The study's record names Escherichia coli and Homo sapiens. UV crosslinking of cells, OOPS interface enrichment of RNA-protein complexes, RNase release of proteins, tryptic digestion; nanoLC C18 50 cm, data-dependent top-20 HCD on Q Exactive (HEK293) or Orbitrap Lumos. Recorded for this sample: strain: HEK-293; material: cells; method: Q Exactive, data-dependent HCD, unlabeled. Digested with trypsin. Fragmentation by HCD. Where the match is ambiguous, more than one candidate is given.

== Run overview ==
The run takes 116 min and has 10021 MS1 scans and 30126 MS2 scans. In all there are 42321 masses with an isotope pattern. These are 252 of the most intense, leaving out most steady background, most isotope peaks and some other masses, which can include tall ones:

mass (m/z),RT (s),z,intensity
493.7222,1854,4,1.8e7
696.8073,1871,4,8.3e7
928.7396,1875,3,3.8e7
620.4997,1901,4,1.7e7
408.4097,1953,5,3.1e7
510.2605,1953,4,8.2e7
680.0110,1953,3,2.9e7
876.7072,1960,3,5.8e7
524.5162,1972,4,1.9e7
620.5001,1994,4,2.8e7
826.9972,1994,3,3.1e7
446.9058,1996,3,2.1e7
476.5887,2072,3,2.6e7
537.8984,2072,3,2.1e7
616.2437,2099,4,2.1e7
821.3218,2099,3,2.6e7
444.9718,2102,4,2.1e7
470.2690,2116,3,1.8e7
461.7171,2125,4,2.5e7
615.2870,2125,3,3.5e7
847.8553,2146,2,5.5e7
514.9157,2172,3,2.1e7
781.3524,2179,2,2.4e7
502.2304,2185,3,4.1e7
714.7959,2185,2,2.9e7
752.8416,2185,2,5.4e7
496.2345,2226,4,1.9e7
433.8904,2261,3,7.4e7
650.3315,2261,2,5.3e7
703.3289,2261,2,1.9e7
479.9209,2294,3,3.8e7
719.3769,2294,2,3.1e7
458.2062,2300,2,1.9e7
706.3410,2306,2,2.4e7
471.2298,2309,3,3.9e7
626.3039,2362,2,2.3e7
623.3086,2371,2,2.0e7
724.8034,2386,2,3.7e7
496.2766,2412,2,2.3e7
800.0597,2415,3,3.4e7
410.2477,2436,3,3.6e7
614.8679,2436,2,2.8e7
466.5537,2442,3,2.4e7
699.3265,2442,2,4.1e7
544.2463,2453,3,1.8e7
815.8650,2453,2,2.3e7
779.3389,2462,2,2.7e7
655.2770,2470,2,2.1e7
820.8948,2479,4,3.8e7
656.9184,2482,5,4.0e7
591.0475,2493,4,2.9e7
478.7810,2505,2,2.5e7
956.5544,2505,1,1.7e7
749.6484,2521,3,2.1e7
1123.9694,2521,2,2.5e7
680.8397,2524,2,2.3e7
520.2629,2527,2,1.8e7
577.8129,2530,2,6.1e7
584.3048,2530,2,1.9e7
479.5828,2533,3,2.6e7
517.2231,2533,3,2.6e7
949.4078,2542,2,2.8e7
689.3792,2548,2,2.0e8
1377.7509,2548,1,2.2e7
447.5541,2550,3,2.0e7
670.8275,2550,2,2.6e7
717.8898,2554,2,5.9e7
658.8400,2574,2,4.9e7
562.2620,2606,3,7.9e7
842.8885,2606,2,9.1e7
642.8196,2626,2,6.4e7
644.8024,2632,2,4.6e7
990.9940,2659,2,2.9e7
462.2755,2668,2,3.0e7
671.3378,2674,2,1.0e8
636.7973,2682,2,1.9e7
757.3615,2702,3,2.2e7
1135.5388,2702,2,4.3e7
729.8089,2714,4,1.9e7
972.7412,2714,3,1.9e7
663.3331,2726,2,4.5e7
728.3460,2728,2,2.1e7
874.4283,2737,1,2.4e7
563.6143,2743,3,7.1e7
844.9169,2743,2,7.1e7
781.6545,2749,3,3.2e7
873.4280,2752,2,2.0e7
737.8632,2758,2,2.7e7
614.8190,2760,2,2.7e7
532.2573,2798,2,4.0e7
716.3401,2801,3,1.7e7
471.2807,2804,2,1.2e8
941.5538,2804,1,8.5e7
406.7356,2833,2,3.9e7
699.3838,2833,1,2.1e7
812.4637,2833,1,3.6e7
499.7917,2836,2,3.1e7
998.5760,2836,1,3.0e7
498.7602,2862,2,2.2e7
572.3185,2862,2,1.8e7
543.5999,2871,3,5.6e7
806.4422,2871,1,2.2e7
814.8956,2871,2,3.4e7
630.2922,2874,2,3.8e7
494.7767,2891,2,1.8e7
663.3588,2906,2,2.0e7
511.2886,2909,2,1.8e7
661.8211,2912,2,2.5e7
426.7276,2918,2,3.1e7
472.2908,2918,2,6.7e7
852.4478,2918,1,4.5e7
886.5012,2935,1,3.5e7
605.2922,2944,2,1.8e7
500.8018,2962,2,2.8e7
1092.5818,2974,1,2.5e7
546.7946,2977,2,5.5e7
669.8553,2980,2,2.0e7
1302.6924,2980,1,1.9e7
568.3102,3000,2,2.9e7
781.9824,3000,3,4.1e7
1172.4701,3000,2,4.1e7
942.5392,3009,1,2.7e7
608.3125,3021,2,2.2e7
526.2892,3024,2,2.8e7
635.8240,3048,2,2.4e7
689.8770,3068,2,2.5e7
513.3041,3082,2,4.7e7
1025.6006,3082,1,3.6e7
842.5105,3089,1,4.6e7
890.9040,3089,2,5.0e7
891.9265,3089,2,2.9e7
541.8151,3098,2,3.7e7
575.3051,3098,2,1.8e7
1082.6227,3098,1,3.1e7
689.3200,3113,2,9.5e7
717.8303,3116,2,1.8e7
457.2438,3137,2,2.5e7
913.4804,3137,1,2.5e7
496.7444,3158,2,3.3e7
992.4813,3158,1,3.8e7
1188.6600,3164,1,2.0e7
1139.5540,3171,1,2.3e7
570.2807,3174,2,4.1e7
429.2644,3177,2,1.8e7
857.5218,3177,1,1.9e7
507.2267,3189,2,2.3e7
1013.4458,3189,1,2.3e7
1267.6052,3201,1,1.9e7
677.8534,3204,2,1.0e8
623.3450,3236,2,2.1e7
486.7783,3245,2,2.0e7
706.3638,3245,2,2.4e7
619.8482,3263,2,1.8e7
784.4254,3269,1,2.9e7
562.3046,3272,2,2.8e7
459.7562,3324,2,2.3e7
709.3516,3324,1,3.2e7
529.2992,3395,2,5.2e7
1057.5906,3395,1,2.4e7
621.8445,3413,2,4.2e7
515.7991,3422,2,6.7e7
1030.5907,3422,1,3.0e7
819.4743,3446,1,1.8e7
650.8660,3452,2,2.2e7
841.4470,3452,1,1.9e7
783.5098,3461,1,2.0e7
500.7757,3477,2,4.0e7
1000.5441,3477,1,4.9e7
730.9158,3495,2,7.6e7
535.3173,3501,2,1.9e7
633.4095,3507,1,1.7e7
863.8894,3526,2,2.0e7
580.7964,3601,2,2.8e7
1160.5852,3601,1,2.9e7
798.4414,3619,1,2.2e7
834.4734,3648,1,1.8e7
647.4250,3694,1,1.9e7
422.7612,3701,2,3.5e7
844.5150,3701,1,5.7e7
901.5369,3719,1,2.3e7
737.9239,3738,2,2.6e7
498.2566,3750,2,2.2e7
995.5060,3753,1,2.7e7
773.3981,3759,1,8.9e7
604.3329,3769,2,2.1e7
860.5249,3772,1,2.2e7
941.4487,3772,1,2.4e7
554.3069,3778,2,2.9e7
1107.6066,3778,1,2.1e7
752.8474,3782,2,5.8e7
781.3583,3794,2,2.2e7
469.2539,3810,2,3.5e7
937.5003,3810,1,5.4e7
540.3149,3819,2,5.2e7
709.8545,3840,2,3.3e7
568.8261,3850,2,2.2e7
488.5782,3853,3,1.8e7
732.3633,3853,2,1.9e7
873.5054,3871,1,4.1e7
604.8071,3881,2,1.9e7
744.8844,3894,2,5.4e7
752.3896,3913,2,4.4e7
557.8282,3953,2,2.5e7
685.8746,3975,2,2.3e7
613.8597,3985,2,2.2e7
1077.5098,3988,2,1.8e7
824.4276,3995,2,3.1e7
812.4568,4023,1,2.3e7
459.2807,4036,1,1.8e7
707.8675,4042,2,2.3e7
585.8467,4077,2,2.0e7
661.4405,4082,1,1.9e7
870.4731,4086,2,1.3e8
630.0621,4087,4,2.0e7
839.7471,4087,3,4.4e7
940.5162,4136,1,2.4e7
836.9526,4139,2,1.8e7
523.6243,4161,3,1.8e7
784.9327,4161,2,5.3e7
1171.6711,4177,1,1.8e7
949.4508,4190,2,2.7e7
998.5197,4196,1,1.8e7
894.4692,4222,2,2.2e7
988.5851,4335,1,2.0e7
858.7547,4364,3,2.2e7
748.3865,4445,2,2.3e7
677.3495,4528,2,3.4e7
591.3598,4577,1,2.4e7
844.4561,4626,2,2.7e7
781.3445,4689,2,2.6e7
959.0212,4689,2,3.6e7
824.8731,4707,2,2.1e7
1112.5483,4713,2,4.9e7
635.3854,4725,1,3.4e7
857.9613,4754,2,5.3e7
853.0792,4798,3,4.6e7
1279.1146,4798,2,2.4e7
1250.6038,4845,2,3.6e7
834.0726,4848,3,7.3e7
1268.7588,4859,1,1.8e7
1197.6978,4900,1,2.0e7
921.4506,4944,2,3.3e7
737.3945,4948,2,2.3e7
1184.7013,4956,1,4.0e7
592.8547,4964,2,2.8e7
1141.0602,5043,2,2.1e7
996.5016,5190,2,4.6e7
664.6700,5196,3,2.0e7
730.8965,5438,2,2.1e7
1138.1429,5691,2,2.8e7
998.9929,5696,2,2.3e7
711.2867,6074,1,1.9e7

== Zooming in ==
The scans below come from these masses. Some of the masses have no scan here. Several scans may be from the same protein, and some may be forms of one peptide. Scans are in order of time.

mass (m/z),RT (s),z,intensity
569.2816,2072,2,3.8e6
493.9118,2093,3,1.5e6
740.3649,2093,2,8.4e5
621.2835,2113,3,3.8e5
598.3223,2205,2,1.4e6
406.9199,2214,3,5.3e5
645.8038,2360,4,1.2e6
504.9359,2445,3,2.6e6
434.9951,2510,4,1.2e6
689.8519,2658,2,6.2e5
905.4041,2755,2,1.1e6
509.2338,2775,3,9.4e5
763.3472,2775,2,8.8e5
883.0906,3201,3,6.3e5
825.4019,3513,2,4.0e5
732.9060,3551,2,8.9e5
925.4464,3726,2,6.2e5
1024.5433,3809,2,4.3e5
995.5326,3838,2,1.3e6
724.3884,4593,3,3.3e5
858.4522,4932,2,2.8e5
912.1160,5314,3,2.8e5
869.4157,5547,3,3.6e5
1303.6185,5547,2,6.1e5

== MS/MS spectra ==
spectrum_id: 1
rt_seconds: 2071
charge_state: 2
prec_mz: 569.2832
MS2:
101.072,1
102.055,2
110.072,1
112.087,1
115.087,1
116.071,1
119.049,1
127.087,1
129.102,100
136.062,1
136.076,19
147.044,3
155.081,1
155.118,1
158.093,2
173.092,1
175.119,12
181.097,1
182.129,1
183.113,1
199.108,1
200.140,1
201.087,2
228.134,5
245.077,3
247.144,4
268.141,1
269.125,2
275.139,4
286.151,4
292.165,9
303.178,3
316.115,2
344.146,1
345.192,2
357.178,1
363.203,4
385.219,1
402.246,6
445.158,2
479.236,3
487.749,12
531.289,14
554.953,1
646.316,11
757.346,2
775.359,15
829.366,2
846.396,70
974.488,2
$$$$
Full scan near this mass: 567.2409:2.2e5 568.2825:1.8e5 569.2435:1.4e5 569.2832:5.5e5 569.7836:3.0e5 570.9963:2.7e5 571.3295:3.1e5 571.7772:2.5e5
Peptide call: YKAEDEVQR
Probability correct: 99%
Protein: Heat shock 70 kDa protein 1A (HSPA1A, P0DMV8, Homo sapiens) (or a close relative)
Annotation: 846.396 -> y7+; 136.076 -> Imm-Y; 775.359 -> y6+; 531.289 -> y4+; 175.119 -> y1+; 487.749 -> y8++; 646.316 -> y5+; 292.165 -> b2+; 402.246 -> y3+; 228.134 -> int. VQ; 275.139 -> b2-NH3+; 286.151 -> y2-NH3+; 363.203 -> b3+; 245.077 -> int. ED; 479.236 -> y8-NH3++; 303.178 -> y2+; 974.488 -> y8+; 316.115 -> int. AED; 445.158 -> int. AEDE; 158.093 -> y1-NH3+; 829.366 -> y7-NH3+; 102.055 -> Imm-E; 757.346 -> y6-H2O+; 345.192 -> b3-H2O+; 201.087 -> int. AE; 173.092 -> int. AE-CO; 101.072 -> Imm-Q; 385.219 -> y3-NH3+; 112.087 -> Imm-R-NH3; 357.178 -> int. EVQ; 200.140 -> int. KA; 344.146 -> int. DEV

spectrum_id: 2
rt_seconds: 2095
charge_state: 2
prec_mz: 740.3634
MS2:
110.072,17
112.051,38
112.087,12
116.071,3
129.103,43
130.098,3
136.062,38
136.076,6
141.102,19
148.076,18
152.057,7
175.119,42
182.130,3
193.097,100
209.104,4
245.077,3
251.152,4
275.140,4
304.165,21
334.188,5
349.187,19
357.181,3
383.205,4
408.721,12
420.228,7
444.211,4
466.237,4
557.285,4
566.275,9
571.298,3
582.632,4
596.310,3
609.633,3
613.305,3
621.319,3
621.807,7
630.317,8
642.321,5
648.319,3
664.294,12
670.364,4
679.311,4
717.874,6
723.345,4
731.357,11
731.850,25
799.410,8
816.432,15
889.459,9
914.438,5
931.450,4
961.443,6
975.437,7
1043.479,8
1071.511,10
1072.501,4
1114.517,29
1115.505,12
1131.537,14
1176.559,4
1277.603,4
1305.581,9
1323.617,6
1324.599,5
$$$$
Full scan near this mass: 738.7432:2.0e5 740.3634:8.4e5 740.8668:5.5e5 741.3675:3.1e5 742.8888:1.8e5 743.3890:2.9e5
Peptide call: [Carbamidomethyl]-YKAEDEVQRER
Probability correct: 85%
Protein: Heat shock 70 kDa protein 1A (HSPA1A, P0DMV8, Homo sapiens)
Annotation: 193.097 -> a1+; 175.119 -> y1+; 1114.517 -> y9-NH3+; 731.850 -> precursor-NH3++; 304.165 -> y2+; 349.187 -> b2+; 816.432 -> y6+; 1131.537 -> y9+; 112.087 -> Imm-R-NH3; 664.294 -> b5+; 408.721 -> y6++; 731.357 -> precursor-H2O++; 1305.581 -> b10+; 566.275 -> y9++; 1043.479 -> y8-NH3+; 630.317 -> y10++; 799.410 -> y6-NH3+; 621.807 -> y10-NH3++; 420.228 -> b3+; 136.076 -> Imm-Y; 914.438 -> y7-NH3+; 466.237 -> y7++; 931.450 -> y7+; 1176.559 -> b9+; 444.211 -> int. KAED; 670.364 -> y5-NH3+; 245.077 -> int. ED; 621.319 -> y10-H2O++; 571.298 -> y4-NH3+

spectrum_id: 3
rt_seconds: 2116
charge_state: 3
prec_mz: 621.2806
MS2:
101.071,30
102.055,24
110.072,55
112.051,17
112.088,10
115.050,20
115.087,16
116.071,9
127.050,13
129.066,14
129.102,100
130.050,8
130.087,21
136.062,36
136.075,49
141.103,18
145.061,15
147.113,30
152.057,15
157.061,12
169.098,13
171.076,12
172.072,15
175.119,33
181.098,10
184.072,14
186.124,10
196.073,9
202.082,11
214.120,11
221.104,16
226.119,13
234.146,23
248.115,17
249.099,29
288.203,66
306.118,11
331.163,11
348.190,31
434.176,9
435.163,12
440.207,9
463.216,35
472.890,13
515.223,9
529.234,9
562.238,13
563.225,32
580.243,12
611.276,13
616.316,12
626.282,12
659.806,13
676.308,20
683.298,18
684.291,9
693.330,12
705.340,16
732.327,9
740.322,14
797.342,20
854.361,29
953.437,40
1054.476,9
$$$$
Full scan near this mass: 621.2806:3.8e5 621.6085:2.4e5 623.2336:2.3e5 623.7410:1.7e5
Peptide call: QHGEQLGGGGSGGGGYN[Deamidated]NSK
Probability correct: 95%
Protein: Pumilio homolog 1 (PUM1, Q14671, Homo sapiens)
Annotation: 129.102 -> y1-H2O+; 110.072 -> Imm-H; 136.075 -> Imm-Y; 463.216 -> y4+; 563.225 -> b5-NH3+; 348.190 -> y3+; 147.113 -> y1+; 101.071 -> a1+; 854.361 -> y9+; 249.099 -> b2-NH3+; 102.055 -> Imm-E; 234.146 -> y2+; 130.087 -> y1-NH3+; 676.308 -> b6-NH3+; 797.342 -> y8+; 115.050 -> int. GG; 683.298 -> y6+; 248.115 -> b2-H2O+; 172.072 -> int. GGG; 145.061 -> int. GS; 184.072 -> int. NS-H2O; 740.322 -> y7+; 127.050 -> int. GS-H2O; 562.238 -> b5-H2O+; 580.243 -> b5+; 693.330 -> b6+; 435.163 -> b4-NH3+; 626.282 -> y5+; 202.082 -> int. NS; 331.163 -> y3-NH3+; 306.118 -> b3-NH3+; 434.176 -> b4-H2O+

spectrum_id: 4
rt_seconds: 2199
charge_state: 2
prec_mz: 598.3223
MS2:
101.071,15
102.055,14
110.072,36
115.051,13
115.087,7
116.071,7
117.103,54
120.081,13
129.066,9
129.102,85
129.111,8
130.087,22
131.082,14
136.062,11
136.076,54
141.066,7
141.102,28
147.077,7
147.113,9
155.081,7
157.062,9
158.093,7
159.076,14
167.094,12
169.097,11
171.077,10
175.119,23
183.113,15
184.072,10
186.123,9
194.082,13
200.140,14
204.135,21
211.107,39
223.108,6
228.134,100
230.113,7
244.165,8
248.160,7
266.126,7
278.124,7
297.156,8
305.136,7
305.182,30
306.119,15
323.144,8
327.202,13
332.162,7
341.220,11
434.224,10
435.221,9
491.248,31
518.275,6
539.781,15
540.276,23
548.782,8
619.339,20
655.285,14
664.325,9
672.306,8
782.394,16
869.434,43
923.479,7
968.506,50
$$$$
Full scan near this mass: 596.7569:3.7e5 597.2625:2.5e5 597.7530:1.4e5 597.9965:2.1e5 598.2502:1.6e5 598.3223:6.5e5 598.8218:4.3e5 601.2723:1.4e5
Peptide call: VQVSYKGE[Carbamidomethyl]TK
Probability correct: 55%
Not ruled out: VQVSYK[Carbamidomethyl]GETK (confidence 15%)
Protein: Heat shock 70 kDa protein 1A (HSPA1A, P0DMV8, Homo sapiens), if the peptide is right
Annotation (top candidate): 228.134 -> b2+; 129.102 -> y1-H2O+; 136.076 -> Imm-Y; 968.506 -> y8+; 869.434 -> y7+; 211.107 -> b2-NH3+; 491.248 -> y4+; 540.276 -> y9-NH3++; 130.087 -> y1-NH3+; 619.339 -> y5+; 782.394 -> y6+; 539.781 -> y9-H2O++; 101.071 -> Imm-Q; 200.140 -> a2+; 327.202 -> b3+; 434.224 -> y3+; 435.221 -> y7++; 147.113 -> y1+; 186.123 -> int. KG; 548.782 -> y9++; 248.160 -> y2+

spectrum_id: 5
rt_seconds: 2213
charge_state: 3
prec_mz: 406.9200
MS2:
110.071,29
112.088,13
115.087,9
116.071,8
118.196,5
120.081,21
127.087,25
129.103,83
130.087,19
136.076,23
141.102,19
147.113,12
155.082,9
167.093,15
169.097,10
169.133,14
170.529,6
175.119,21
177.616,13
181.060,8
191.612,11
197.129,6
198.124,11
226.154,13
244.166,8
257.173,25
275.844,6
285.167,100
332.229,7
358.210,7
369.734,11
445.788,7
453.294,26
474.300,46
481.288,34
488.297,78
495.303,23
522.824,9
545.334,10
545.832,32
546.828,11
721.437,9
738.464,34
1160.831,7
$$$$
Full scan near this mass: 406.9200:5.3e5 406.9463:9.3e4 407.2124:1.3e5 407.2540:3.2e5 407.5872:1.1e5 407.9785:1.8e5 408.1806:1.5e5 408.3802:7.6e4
Peptide call: KKTTTIAVEVK with an M+1 precursor
Probability correct: 50%
Protein: Vigilin (HDLBP, Q00341, Homo sapiens), if the peptide is right
Annotation: 129.103 -> b2++; 474.300 -> y4+; 481.288 -> y9++; 130.087 -> y1-NH3+; 147.113 -> y1+; 545.334 -> y5+

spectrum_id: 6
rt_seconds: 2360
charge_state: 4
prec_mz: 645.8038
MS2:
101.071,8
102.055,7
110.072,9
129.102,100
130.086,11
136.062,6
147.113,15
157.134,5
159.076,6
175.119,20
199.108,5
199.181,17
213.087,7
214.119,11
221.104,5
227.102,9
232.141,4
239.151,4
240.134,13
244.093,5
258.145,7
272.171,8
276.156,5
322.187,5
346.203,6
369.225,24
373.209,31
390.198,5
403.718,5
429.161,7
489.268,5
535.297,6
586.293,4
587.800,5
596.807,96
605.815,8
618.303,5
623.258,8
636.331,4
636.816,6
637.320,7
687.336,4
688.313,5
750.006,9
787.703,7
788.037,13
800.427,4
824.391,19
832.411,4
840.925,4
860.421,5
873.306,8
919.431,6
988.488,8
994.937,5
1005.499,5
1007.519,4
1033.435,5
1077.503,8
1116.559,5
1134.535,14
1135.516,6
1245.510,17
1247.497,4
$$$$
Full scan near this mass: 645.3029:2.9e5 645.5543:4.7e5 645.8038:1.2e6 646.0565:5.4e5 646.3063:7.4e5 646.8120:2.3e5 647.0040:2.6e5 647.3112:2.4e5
Peptide call: [Acetyl]-ILEHM[Oxidation]PVSNQKPDTDEAEDPEK
Probability correct: 35%
Protein: Probable ATP-dependent RNA helicase DDX23 (DDX23, Q9BUQ8, Homo sapiens), if the peptide is right
Annotation: 129.102 -> y1-H2O+; 373.209 -> y3+; 1245.510 -> y11+; 147.113 -> y1+; 130.086 -> y1-NH3+; 110.072 -> Imm-H; 101.071 -> Imm-Q; 623.258 -> y11++; 258.145 -> y2-H2O+; 102.055 -> Imm-E; 390.198 -> b6++; 276.156 -> y2+; 688.313 -> y6+; 1033.435 -> y9+

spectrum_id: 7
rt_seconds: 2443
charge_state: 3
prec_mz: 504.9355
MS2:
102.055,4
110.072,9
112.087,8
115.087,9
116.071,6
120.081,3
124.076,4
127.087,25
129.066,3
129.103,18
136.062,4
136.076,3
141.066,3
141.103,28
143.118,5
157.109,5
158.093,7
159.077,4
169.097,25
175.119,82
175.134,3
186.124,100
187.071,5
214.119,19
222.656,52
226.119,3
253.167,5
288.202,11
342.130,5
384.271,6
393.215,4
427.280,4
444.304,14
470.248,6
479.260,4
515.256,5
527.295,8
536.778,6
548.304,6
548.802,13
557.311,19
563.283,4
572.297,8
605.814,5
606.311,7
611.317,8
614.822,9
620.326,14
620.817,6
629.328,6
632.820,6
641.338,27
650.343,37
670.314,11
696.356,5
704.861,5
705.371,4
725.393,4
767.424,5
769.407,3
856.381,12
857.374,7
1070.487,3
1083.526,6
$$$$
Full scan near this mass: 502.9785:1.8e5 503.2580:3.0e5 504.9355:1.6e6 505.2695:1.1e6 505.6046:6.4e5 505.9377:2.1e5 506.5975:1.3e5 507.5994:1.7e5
Peptide call: NVADATRPEDLRR
Probability correct: 99%
Protein: Serine/arginine-rich splicing factor 12 (SRSF12, Q8WXF0, Homo sapiens)
Annotation: 186.124 -> a2+; 175.119 -> y1+; 222.656 -> y3++; 650.343 -> y11++; 641.338 -> y11-H2O++; 557.311 -> y9++; 214.119 -> b2+; 444.304 -> y3+; 548.802 -> y9-NH3++; 614.822 -> y10++; 611.317 -> int. PEDLR; 112.087 -> Imm-R-NH3; 158.093 -> y1-NH3+; 606.311 -> y10-NH3++; 548.304 -> y9-H2O++; 187.071 -> int. AD; 605.814 -> y10-H2O++; 342.130 -> int. PED; 157.109 -> y1-H2O+; 427.280 -> y3-NH3+; 159.077 -> int. AD-CO; 102.055 -> Imm-E; 393.215 -> y6++

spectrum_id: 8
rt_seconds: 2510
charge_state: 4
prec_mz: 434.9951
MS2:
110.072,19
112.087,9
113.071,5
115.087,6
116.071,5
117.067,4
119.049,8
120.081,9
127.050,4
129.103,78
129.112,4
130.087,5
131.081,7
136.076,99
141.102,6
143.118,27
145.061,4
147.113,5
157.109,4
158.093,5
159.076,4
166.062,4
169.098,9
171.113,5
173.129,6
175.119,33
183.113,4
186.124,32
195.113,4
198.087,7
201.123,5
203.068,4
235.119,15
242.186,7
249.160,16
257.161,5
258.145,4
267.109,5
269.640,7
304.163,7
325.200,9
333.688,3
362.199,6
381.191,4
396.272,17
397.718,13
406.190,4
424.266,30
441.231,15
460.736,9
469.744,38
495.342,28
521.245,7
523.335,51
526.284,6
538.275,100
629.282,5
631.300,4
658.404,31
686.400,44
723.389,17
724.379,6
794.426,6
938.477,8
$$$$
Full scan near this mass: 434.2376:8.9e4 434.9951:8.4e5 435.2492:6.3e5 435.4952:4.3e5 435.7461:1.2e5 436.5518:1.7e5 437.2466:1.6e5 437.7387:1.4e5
Peptide call: RPAVVYIGSAGKPHER
Probability correct: 99%
Protein: Probable ATP-dependent RNA helicase DDX23 (DDX23, Q9BUQ8, Homo sapiens)
Annotation: 538.275 -> y4+; 136.076 -> Imm-Y; 523.335 -> b5+; 686.400 -> b6+; 469.744 -> y9++; 175.119 -> y1+; 186.124 -> int. GK; 658.404 -> a6+; 424.266 -> b4+; 495.342 -> a5+; 143.118 -> int. AV-CO; 110.072 -> Imm-H; 723.389 -> y6+; 396.272 -> a4+; 441.231 -> y8++; 235.119 -> int. PH; 397.718 -> y7++; 460.736 -> y9-H2O++; 169.098 -> int. PA; 325.200 -> b3+; 112.087 -> Imm-R-NH3; 938.477 -> y9+; 304.163 -> y2+; 269.640 -> y4++; 521.245 -> y4-NH3+; 131.081 -> int. SA-CO; 141.102 -> int. PA-CO; 794.426 -> y7+; 362.199 -> y6++; 526.284 -> y10++; 158.093 -> y1-NH3+; 171.113 -> int. AV; 257.161 -> int. AGK; 267.109 -> int. HE; 145.061 -> int. GS; 117.067 -> int. GS-CO; 157.109 -> y1-H2O+; 258.145 -> int. IGS; 129.112 -> a1+; 159.076 -> int. SA; 127.050 -> int. GS-H2O; 333.688 -> y5++

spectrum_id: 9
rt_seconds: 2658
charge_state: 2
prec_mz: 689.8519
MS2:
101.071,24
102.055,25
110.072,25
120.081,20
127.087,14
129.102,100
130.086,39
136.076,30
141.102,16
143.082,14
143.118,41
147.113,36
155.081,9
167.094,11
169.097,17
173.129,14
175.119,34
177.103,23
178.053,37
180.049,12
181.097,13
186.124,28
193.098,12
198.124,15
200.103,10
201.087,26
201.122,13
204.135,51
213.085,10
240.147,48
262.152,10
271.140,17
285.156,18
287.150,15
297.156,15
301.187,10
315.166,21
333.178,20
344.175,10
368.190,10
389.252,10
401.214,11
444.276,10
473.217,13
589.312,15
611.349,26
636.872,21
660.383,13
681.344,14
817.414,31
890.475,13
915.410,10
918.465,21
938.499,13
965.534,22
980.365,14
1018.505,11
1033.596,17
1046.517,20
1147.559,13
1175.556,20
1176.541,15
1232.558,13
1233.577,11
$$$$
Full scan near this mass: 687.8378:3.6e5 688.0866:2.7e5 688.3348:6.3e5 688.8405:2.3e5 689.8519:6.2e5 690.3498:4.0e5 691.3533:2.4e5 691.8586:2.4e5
Peptide call: GFREVVETQEGK
Probability correct: 99%
Protein: Large ribosomal subunit protein mL66 (MRPS18A, Q9NVS2, Homo sapiens)
Annotation: 129.102 -> y1-H2O+; 204.135 -> y2+; 130.086 -> y1-NH3+; 147.113 -> y1+; 817.414 -> b7+; 186.124 -> y2-H2O+; 102.055 -> Imm-E; 101.071 -> Imm-Q; 177.103 -> a2+; 315.166 -> y3-H2O+; 918.465 -> b8+; 120.081 -> Imm-F; 1046.517 -> b9+; 1175.556 -> b10+; 333.178 -> y3+; 589.312 -> b5+; 681.344 -> precursor-NH3++; 890.475 -> a8+; 473.217 -> b4-NH3+; 1018.505 -> y9+; 344.175 -> b3-NH3+

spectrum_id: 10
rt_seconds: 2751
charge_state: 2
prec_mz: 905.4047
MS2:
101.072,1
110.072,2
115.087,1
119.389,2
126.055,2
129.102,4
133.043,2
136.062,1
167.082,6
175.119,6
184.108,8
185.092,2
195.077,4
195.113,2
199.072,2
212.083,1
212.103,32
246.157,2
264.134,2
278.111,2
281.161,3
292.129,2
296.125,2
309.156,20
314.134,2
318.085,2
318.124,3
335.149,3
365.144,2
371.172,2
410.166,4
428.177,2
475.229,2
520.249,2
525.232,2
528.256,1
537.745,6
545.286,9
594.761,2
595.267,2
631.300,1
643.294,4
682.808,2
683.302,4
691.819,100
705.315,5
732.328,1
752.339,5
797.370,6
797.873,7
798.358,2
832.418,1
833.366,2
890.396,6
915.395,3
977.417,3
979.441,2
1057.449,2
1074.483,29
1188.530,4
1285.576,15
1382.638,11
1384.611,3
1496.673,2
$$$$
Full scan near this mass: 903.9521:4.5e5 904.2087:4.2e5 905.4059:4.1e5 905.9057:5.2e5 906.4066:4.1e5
Peptide call: ESPNPPNPSGQC[Carbamidomethyl]PIC[Carbamidomethyl]R
Probability correct: 99%
Protein: Large ribosomal subunit protein mL66 (MRPS18A, Q9NVS2, Homo sapiens)
Annotation: 691.819 -> y12++; 212.103 -> int. PN; 1074.483 -> y9+; 309.156 -> int. PNP; 1285.576 -> y11+; 1382.638 -> y12+; 545.286 -> y4+; 184.108 -> int. PN-CO; 797.873 -> y14++ isotope; 890.396 -> y7+; 167.082 -> int. SP-H2O; 537.745 -> y9++; 175.119 -> y1+; 797.370 -> y14++; 705.315 -> y5+; 1188.530 -> y10+; 410.166 -> b4-H2O+; 643.294 -> y11++; 683.302 -> y12-NH3++; 335.149 -> y2+; 318.124 -> y2-NH3+; 428.177 -> b4+; 520.249 -> int. PNPPN; 314.134 -> b3+; 296.125 -> b3-H2O+; 195.113 -> int. PP; 1057.449 -> y9-NH3+; 525.232 -> b5+; 682.808 -> y12-H2O++; 185.092 -> int. SP; 595.267 -> y10++ isotope; 594.761 -> y10++; 371.172 -> int. C[Carbamidomethyl]PI; 133.043 -> Imm-C(cam); 199.072 -> b2-H2O+; 1496.673 -> y13+; 528.256 -> y4-NH3+; 101.072 -> Imm-Q

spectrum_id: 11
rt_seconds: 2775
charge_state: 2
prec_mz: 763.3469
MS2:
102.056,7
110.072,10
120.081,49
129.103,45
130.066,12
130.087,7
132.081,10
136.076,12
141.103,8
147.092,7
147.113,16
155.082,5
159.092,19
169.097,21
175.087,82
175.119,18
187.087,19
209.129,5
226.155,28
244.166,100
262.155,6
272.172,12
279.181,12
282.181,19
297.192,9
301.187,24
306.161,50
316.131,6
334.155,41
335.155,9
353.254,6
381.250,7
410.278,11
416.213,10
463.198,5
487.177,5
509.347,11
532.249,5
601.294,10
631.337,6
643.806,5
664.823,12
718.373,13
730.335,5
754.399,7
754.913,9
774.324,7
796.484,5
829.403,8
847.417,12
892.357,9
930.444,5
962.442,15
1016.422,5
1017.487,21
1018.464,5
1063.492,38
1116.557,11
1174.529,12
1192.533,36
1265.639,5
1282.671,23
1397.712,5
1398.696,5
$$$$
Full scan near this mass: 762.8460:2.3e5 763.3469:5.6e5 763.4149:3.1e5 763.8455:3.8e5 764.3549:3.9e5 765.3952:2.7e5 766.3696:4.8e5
Peptide call: FWETDESSKDGPK
Probability correct: 99%
Protein: Pumilio homolog 1 (PUM1, Q14671, Homo sapiens)
Annotation: 244.166 -> y2+; 306.161 -> a2+; 120.081 -> Imm-F; 129.103 -> y1-H2O+; 334.155 -> b2+; 1063.492 -> y10+; 1192.533 -> y11+; 226.155 -> y2-H2O+; 301.187 -> y3+; 159.092 -> Imm-W; 147.113 -> y1+; 962.442 -> y9+; 718.373 -> y7+; 847.417 -> y8+; 1174.529 -> y11-H2O+; 416.213 -> y4+; 829.403 -> y8-H2O+; 130.087 -> y1-NH3+; 102.056 -> Imm-E; 316.131 -> int. WE; 631.337 -> y6+; 155.082 -> int. GP; 463.198 -> b3+; 532.249 -> y10++

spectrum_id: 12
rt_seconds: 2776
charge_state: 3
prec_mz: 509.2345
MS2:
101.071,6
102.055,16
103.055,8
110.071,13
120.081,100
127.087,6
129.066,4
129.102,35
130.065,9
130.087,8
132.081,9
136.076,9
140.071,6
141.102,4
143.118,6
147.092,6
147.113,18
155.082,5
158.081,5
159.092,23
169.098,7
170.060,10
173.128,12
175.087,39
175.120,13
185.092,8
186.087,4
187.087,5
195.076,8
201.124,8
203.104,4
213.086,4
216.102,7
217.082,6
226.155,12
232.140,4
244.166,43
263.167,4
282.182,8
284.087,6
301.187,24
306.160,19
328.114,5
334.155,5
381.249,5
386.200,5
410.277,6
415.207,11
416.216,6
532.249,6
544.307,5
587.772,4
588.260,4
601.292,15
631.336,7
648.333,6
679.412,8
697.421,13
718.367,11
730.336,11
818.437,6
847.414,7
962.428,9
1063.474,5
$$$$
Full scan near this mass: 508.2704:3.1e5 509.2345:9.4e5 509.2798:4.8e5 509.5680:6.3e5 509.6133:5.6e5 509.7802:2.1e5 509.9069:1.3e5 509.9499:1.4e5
Same neutral mass as scan 11, at another charge and at about the same time. The peaks in common include scan 11's y3+, y4+, y6+, y7+, y8+, y9+, y10+ and y10++.
Peptide call: FWETDESSKDGPK
Probability correct: 99%
Protein: Pumilio homolog 1 (PUM1, Q14671, Homo sapiens)
Annotation: 120.081 -> Imm-F; 244.166 -> y2+; 129.102 -> y1-H2O+; 301.187 -> y3+; 159.092 -> Imm-W; 306.160 -> a2+; 147.113 -> y1+; 102.055 -> Imm-E; 226.155 -> y2-H2O+; 415.207 -> y8-H2O++; 718.367 -> y7+; 962.428 -> y9+; 130.087 -> y1-NH3+; 847.414 -> y8+; 631.336 -> y6+; 217.082 -> int. TD; 127.087 -> int. GP-CO; 532.249 -> y10++; 416.216 -> y4+; 544.307 -> y5+; 155.082 -> int. GP; 334.155 -> b2+; 1063.474 -> y10+; 587.772 -> y11-H2O++; 588.260 -> y11-NH3++

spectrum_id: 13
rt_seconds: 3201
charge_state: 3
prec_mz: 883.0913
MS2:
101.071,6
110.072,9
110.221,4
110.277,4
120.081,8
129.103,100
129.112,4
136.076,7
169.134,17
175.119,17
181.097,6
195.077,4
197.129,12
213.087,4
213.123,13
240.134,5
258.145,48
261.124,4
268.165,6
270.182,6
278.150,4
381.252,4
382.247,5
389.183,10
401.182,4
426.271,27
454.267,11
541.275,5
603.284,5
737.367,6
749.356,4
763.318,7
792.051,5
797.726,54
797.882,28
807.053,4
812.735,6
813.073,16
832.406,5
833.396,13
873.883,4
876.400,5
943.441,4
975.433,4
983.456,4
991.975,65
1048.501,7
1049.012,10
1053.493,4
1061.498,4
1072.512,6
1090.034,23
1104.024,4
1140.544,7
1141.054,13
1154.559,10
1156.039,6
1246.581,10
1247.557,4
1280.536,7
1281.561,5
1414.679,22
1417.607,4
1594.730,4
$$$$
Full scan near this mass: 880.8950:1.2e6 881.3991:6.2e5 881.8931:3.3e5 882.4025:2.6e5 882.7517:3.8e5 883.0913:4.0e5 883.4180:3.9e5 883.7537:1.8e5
Peptide call: RVMTIPYQPM[Oxidation]PASSPVIC[Carbamidomethyl]AGGQDR
Probability correct: 50%
Not ruled out: RVM[Oxidation]TIPYQPMPASSPVIC[Carbamidomethyl]AGGQDR (confidence 30%)
Protein: Poly(rC)-binding protein 1 (PCBP1, Q15365, Homo sapiens), if the peptide is right
Annotation (top candidate): 1414.679 -> y14+; 175.119 -> y1+; 1246.581 -> y12+; 763.318 -> y7+; 136.076 -> Imm-Y; 1072.512 -> y10+; 101.071 -> Imm-Q; 603.284 -> y6+; 876.400 -> y8+; 943.441 -> y18-CH4SO++; 401.182 -> y3-NH3+; 975.433 -> y18++; 129.112 -> a1+

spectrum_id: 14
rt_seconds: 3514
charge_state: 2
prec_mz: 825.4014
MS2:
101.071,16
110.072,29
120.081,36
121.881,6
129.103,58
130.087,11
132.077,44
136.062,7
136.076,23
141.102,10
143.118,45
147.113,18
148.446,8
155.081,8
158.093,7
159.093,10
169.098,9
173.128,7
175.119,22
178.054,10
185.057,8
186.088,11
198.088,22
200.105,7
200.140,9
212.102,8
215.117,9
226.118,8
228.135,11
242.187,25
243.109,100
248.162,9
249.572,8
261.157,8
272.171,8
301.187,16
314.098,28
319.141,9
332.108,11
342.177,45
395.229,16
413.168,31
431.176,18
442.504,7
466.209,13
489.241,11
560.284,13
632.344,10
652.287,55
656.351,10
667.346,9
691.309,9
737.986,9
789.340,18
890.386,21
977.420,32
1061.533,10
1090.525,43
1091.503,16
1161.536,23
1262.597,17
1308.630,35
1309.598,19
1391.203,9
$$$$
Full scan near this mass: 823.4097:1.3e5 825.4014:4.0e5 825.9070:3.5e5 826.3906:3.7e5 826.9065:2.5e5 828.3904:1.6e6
Peptide call: [Carbamidomethyl]-GQVFALSTHPYGC[Carbamidomethyl]R
Probability correct: 70%
Protein: Pumilio homolog 1 (PUM1, Q14671, Homo sapiens), if the peptide is right
Annotation: 243.109 -> b2+; 652.287 -> y5+; 342.177 -> b3+; 1090.525 -> y9+; 120.081 -> Imm-F; 1308.630 -> y11+; 977.420 -> y8+; 110.072 -> Imm-H; 136.076 -> Imm-Y; 1161.536 -> y10+; 175.119 -> y1+; 890.386 -> y7+; 789.340 -> y6+; 101.071 -> Imm-Q; 560.284 -> b5+; 489.241 -> b4+; 228.135 -> int. QV; 656.351 -> b6-NH3+; 200.140 -> int. QV-CO; 215.117 -> a2+; 158.093 -> y1-NH3+

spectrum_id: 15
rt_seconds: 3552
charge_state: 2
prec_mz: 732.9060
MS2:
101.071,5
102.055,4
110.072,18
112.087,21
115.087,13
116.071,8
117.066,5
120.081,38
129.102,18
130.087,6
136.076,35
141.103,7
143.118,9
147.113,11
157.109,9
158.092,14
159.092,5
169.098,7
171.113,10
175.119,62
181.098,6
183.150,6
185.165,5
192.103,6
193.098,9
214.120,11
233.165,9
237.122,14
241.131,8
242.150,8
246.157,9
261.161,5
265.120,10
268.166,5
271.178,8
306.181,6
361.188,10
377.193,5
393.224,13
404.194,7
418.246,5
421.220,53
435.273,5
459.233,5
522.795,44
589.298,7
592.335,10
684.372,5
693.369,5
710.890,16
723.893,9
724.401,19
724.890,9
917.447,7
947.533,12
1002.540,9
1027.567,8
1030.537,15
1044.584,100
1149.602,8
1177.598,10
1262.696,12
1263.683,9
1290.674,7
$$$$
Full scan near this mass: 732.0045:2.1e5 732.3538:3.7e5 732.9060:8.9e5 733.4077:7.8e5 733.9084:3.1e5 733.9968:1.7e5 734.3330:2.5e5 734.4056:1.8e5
Peptide call: YTRPPNTSLFIR
Probability correct: 99%
Protein: Serine/arginine-rich splicing factor 12 (SRSF12, Q8WXF0, Homo sapiens)
Annotation: 1044.584 -> y9+; 175.119 -> y1+; 421.220 -> b3+; 522.795 -> y9++; 120.081 -> Imm-F; 136.076 -> Imm-Y; 112.087 -> Imm-R-NH3; 724.401 -> precursor-NH3++; 1030.537 -> b9+; 158.092 -> y1-NH3+; 237.122 -> a2+; 393.224 -> a3+; 947.533 -> y8+; 1262.696 -> a11+; 265.120 -> b2+; 1177.598 -> b10+; 592.335 -> y10-NH3++; 157.109 -> y1-H2O+; 233.165 -> int. LF-CO; 723.893 -> precursor-H2O++; 1002.540 -> a9+; 271.178 -> y2-NH3+; 1027.567 -> y9-NH3+; 1149.602 -> a10+; 917.447 -> b8+; 1290.674 -> b11+; 404.194 -> b3-NH3+; 589.298 -> b10++; 261.161 -> int. LF; 459.233 -> b8++; 418.246 -> y3-NH3+; 435.273 -> y3+

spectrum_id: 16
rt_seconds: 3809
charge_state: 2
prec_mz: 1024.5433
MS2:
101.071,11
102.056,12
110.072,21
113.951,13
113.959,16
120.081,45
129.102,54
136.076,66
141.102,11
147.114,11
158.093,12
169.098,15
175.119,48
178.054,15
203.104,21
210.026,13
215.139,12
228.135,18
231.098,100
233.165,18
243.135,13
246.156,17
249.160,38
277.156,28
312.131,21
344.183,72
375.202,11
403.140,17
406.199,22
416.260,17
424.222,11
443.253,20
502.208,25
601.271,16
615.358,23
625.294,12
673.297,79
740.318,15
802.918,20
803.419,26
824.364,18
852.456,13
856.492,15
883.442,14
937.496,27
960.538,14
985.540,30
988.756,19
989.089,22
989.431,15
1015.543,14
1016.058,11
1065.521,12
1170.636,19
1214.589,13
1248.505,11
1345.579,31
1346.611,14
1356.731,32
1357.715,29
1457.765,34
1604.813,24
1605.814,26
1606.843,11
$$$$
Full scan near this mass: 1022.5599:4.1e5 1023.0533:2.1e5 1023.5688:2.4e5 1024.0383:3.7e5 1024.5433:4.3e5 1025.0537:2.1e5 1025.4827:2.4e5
Peptide call: TEIVFTGEK[Carboxymethyl]EQLAQAVAR
Probability correct: 70%
Protein: Vigilin (HDLBP, Q00341, Homo sapiens), if the peptide is right
Annotation: 231.098 -> b2+; 344.183 -> b3+; 175.119 -> y1+; 120.081 -> Imm-F; 985.540 -> y9+; 1357.715 -> y12+; 937.496 -> b17++; 803.419 -> y14++; 1605.814 -> y14+; 615.358 -> y6+; 203.104 -> a2+; 443.253 -> b4+; 416.260 -> y4+; 246.156 -> y2+; 856.492 -> y8+; 1015.543 -> precursor-H2O++; 102.056 -> Imm-E; 158.093 -> y1-NH3+; 101.071 -> Imm-Q

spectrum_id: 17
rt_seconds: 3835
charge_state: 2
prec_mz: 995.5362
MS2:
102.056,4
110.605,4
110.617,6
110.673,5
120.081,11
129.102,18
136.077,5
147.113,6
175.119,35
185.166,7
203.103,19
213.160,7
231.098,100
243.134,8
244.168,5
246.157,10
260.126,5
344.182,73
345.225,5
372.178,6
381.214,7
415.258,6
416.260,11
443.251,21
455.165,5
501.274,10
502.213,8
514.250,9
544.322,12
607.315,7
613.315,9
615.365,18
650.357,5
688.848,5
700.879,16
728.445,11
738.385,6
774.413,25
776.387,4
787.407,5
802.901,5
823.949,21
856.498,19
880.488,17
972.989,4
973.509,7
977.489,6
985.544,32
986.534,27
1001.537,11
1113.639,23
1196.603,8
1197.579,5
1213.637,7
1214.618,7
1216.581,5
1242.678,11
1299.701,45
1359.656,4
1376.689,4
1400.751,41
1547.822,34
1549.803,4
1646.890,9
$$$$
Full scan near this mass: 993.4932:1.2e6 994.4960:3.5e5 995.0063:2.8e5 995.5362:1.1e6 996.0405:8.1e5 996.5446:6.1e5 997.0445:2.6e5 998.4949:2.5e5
Peptide call: TEIVFTGEKEQLAQAVAR
Probability correct: 99%
Protein: Vigilin (HDLBP, Q00341, Homo sapiens)
Annotation: 231.098 -> b2+; 344.182 -> b3+; 1299.701 -> y12+; 1400.751 -> y13+; 175.119 -> y1+; 1547.822 -> y14+; 985.544 -> y9+; 986.534 -> precursor-H2O++; 774.413 -> y14++; 1113.639 -> y10+; 443.251 -> b4+; 823.949 -> y15++; 203.103 -> a2+; 856.498 -> y8+; 880.488 -> y16++; 700.879 -> y13++; 544.322 -> y5+; 416.260 -> y4+; 120.081 -> Imm-F; 1242.678 -> y11+; 728.445 -> y7+; 246.157 -> y2+; 1646.890 -> y15+; 243.134 -> int. EI; 213.160 -> int. IV; 185.166 -> int. IV-CO; 415.258 -> a4+; 345.225 -> y3+; 650.357 -> y12++; 102.056 -> Imm-E

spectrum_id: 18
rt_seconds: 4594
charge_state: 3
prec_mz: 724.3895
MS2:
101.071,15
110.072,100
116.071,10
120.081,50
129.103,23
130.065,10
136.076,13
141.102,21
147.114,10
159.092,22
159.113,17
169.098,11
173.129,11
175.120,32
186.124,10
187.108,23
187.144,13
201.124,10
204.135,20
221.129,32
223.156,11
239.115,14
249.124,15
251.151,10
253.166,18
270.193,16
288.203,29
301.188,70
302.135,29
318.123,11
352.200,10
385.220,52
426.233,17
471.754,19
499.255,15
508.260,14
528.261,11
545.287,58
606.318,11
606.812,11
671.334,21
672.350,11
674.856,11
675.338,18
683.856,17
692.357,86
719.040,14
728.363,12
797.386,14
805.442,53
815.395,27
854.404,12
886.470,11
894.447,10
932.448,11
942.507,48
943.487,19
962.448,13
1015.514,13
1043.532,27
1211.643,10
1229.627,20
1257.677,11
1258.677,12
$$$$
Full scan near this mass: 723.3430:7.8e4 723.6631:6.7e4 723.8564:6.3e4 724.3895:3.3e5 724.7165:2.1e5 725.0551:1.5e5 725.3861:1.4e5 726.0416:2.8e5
Peptide call: LRN[Deamidated]GGTQSVTLTHLFPLC[Carbamidomethyl]R
Probability correct: 90%
Protein: Helicase MOV-10 (MOV10, Q9HCE1, Homo sapiens)
Annotation: 110.072 -> Imm-H; 692.357 -> y5+; 545.287 -> y4+; 805.442 -> y6+; 385.220 -> b3+; 120.081 -> Imm-F; 942.507 -> y7+; 175.120 -> y1+; 1043.532 -> y8+; 815.395 -> b8+; 187.108 -> int. SV; 1229.627 -> b12+; 471.754 -> y7++; 253.166 -> b2-NH3+; 675.338 -> y5-NH3+; 683.856 -> b13++; 159.113 -> int. SV-CO; 270.193 -> b2+; 499.255 -> b5+; 101.071 -> Imm-Q; 239.115 -> int. TH; 797.386 -> b8-H2O+; 508.260 -> b10++; 1015.514 -> b10+; 1258.677 -> y10+ isotope; 728.363 -> b7+; 606.812 -> b12-NH3++; 674.856 -> b13-H2O++; 223.156 -> int. HL-CO; 173.129 -> int. VT-CO; 606.318 -> b12-H2O++; 318.123 -> y2-NH3+; 169.098 -> int. SV-H2O; 1257.677 -> y10+; 528.261 -> y4-NH3+; 352.200 -> int. LTH; 201.124 -> int. VT; 251.151 -> int. HL; 1211.643 -> b12-H2O+

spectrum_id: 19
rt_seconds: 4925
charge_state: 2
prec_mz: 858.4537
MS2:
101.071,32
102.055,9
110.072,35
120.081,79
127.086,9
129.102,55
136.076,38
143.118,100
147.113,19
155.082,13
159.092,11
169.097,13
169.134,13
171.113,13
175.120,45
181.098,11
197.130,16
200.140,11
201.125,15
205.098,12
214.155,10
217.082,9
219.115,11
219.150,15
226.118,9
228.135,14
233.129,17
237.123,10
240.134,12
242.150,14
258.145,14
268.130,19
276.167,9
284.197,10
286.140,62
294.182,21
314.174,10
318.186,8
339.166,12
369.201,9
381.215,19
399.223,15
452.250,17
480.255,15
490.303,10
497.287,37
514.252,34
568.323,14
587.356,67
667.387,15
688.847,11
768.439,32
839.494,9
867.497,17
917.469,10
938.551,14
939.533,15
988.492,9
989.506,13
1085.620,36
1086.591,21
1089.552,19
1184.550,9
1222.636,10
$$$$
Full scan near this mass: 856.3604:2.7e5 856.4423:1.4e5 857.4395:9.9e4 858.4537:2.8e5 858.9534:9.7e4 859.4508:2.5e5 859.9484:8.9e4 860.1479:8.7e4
Peptide call: [Carbamidomethyl]-LDLDLTADSQPPVFK
Probability correct: 85%
Protein: Transcription intermediary factor 1-beta (TRIM28, Q13263, Homo sapiens)
Annotation: 143.118 -> a1+; 120.081 -> Imm-F; 587.356 -> y5+; 286.140 -> b2+; 129.102 -> y1-H2O+; 514.252 -> b4+; 101.071 -> Imm-Q; 294.182 -> y2+; 147.113 -> y1+; 1089.552 -> y10+; 381.215 -> b3-H2O+; 268.130 -> b2-H2O+; 399.223 -> b3+; 258.145 -> a2+; 171.113 -> b1+; 490.303 -> y4+; 917.469 -> y8+

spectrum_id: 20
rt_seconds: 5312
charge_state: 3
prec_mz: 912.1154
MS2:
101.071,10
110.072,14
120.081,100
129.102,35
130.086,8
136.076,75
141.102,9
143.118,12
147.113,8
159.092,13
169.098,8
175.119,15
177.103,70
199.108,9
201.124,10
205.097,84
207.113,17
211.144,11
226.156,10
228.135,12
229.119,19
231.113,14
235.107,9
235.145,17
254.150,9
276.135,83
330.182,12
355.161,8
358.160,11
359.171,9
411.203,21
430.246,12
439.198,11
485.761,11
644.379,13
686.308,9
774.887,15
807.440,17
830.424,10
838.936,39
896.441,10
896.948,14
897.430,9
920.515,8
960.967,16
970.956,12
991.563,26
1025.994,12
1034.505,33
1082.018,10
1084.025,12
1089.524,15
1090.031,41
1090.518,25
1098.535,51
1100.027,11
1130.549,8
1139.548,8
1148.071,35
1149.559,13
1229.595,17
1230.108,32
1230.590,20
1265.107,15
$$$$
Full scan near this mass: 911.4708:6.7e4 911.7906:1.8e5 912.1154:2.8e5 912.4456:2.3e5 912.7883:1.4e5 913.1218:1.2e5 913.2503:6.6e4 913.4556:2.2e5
Peptide call: GFAYVQFEDVRDAEDALYNLNRK with an M+1 precursor
Probability correct: 99%
Protein: Serine/arginine-rich splicing factor 12 (SRSF12, Q8WXF0, Homo sapiens)
Annotation: 120.081 -> Imm-F; 205.097 -> b2+; 276.135 -> b3+; 136.076 -> Imm-Y; 177.103 -> a2+; 1098.535 -> y18++; 1090.031 -> y18-NH3++; 838.936 -> y14++; 129.102 -> y1-H2O+; 1148.071 -> y19++; 1034.505 -> y17++; 991.563 -> y8+; 411.203 -> a4+; 207.113 -> int. AY-CO; 807.440 -> y6+; 1229.595 -> y20++; 960.967 -> y16++; 1265.107 -> y21++; 1089.524 -> y18-H2O++; 896.948 -> y15++ isotope; 644.379 -> y5+; 1025.994 -> y17-NH3++; 228.135 -> int. VQ; 439.198 -> b4+; 896.441 -> y15++; 101.071 -> Imm-Q; 830.424 -> y14-NH3++; 235.107 -> int. AY; 147.113 -> y1+; 130.086 -> y1-NH3+; 1139.548 -> y19-NH3++; 920.515 -> y7+

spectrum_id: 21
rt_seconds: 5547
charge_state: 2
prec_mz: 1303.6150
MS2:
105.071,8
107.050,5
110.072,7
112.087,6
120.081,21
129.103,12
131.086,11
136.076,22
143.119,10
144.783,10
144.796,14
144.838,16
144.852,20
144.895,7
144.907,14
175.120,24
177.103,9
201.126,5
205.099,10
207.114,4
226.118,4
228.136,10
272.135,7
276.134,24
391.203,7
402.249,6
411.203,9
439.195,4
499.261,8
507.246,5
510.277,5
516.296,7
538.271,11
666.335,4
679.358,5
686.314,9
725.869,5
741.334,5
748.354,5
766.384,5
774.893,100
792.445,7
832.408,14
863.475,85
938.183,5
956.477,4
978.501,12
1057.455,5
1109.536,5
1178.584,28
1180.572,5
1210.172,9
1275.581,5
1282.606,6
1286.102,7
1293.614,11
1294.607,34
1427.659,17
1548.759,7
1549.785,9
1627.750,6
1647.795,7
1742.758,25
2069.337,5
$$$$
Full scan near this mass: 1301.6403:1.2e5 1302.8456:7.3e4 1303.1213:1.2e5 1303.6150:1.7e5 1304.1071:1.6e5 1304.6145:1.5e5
Peptide call: GFAYVQFEDVRDAEDALYNLNR with an M+1 precursor
Probability correct: 99%
Protein: Serine/arginine-rich splicing factor 12 (SRSF12, Q8WXF0, Homo sapiens)
Annotation: 774.893 -> y13++; 863.475 -> y7+; 1294.607 -> precursor-NH3++; 1178.584 -> y10+; 1742.758 -> b15+; 175.120 -> y1+; 276.134 -> b3+; 136.076 -> Imm-Y; 120.081 -> Imm-F; 1427.659 -> b12+; 832.408 -> y14++; 978.501 -> y8+; 1293.614 -> y11+; 538.271 -> b5+; 205.099 -> b2+; 228.136 -> int. VQ; 411.203 -> a4+; 177.103 -> a2+; 499.261 -> y4-NH3+; 1548.759 -> y13+; 792.445 -> y6+; 272.135 -> y2-NH3+; 516.296 -> y4+; 402.249 -> y3+; 1627.750 -> b14+; 112.087 -> Imm-R-NH3; 1275.581 -> y11-H2O+; 741.334 -> b13-NH3++; 1057.455 -> b9+; 766.384 -> y13-NH3++; 679.358 -> y5+; 666.335 -> b6+; 439.195 -> b4+

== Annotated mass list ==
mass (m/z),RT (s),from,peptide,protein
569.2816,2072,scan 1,YKAEDEVQR,HSPA1A (or a close relative)
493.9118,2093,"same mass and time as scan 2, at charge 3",[Carbamidomethyl]-YKAEDEVQRER,HSPA1A
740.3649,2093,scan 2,[Carbamidomethyl]-YKAEDEVQRER,HSPA1A
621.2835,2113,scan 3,QHGEQLGGGGSGGGGYN[Deamidated]NSK,PUM1
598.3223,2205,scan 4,VQVSYKGE[Carbamidomethyl]TK (uncertain),"HSPA1A, if the peptide is right"
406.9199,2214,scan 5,KKTTTIAVEVK with an M+1 precursor (uncertain),"HDLBP, if the peptide is right"
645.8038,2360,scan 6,[Acetyl]-ILEHM[Oxidation]PVSNQKPDTDEAEDPEK (only a guess),"DDX23, if the peptide is right"
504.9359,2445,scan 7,NVADATRPEDLRR,SRSF12
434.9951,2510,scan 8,RPAVVYIGSAGKPHER,DDX23
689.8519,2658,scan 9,GFREVVETQEGK,MRPS18A
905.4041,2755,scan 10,ESPNPPNPSGQC[Carbamidomethyl]PIC[Carbamidomethyl]R,MRPS18A
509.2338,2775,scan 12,FWETDESSKDGPK,PUM1
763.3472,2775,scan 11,FWETDESSKDGPK,PUM1
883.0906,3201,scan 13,RVMTIPYQPM[Oxidation]PASSPVIC[Carbamidomethyl]AGGQDR (uncertain),"PCBP1, if the peptide is right"
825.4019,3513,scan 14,[Carbamidomethyl]-GQVFALSTHPYGC[Carbamidomethyl]R (uncertain),"PUM1, if the peptide is right"
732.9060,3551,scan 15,YTRPPNTSLFIR,SRSF12
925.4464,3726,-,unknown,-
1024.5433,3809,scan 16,TEIVFTGEK[Carboxymethyl]EQLAQAVAR (uncertain),"HDLBP, if the peptide is right"
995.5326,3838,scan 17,TEIVFTGEKEQLAQAVAR,HDLBP
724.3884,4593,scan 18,LRN[Deamidated]GGTQSVTLTHLFPLC[Carbamidomethyl]R,MOV10
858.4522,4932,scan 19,[Carbamidomethyl]-LDLDLTADSQPPVFK,TRIM28
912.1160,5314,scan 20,GFAYVQFEDVRDAEDALYNLNRK with an M+1 precursor,SRSF12
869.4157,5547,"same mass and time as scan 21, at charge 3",GFAYVQFEDVRDAEDALYNLNR with an M+1 precursor,SRSF12
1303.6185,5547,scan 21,GFAYVQFEDVRDAEDALYNLNR with an M+1 precursor,SRSF12

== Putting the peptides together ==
- Scans 1 and 2: 2 peptides of Heat shock 70 kDa protein 1A (HSPA1A, P0DMV8, Homo sapiens). These scans cover residues 525-535 of its 641 residues. 1 of the peptides could also come from a close relative. Scan 4 may belong here too.
- Scans 3, 11 and 12: 2 peptides of Pumilio homolog 1 (PUM1, Q14671, Homo sapiens). These scans cover residues 88-107 and 152-164 of its 1186 residues. Scan 14 may belong here too.
- Scans 7, 15, 20 and 21: 4 peptides of Serine/arginine-rich splicing factor 12 (SRSF12, Q8WXF0, Homo sapiens). These scans cover residues 4-28 and 52-74 of its 261 residues.
- Scans 9 and 10: 2 peptides of Large ribosomal subunit protein mL66 (MRPS18A, Q9NVS2, Homo sapiens). These scans cover residues 34-45 and 59-74 of its 196 residues.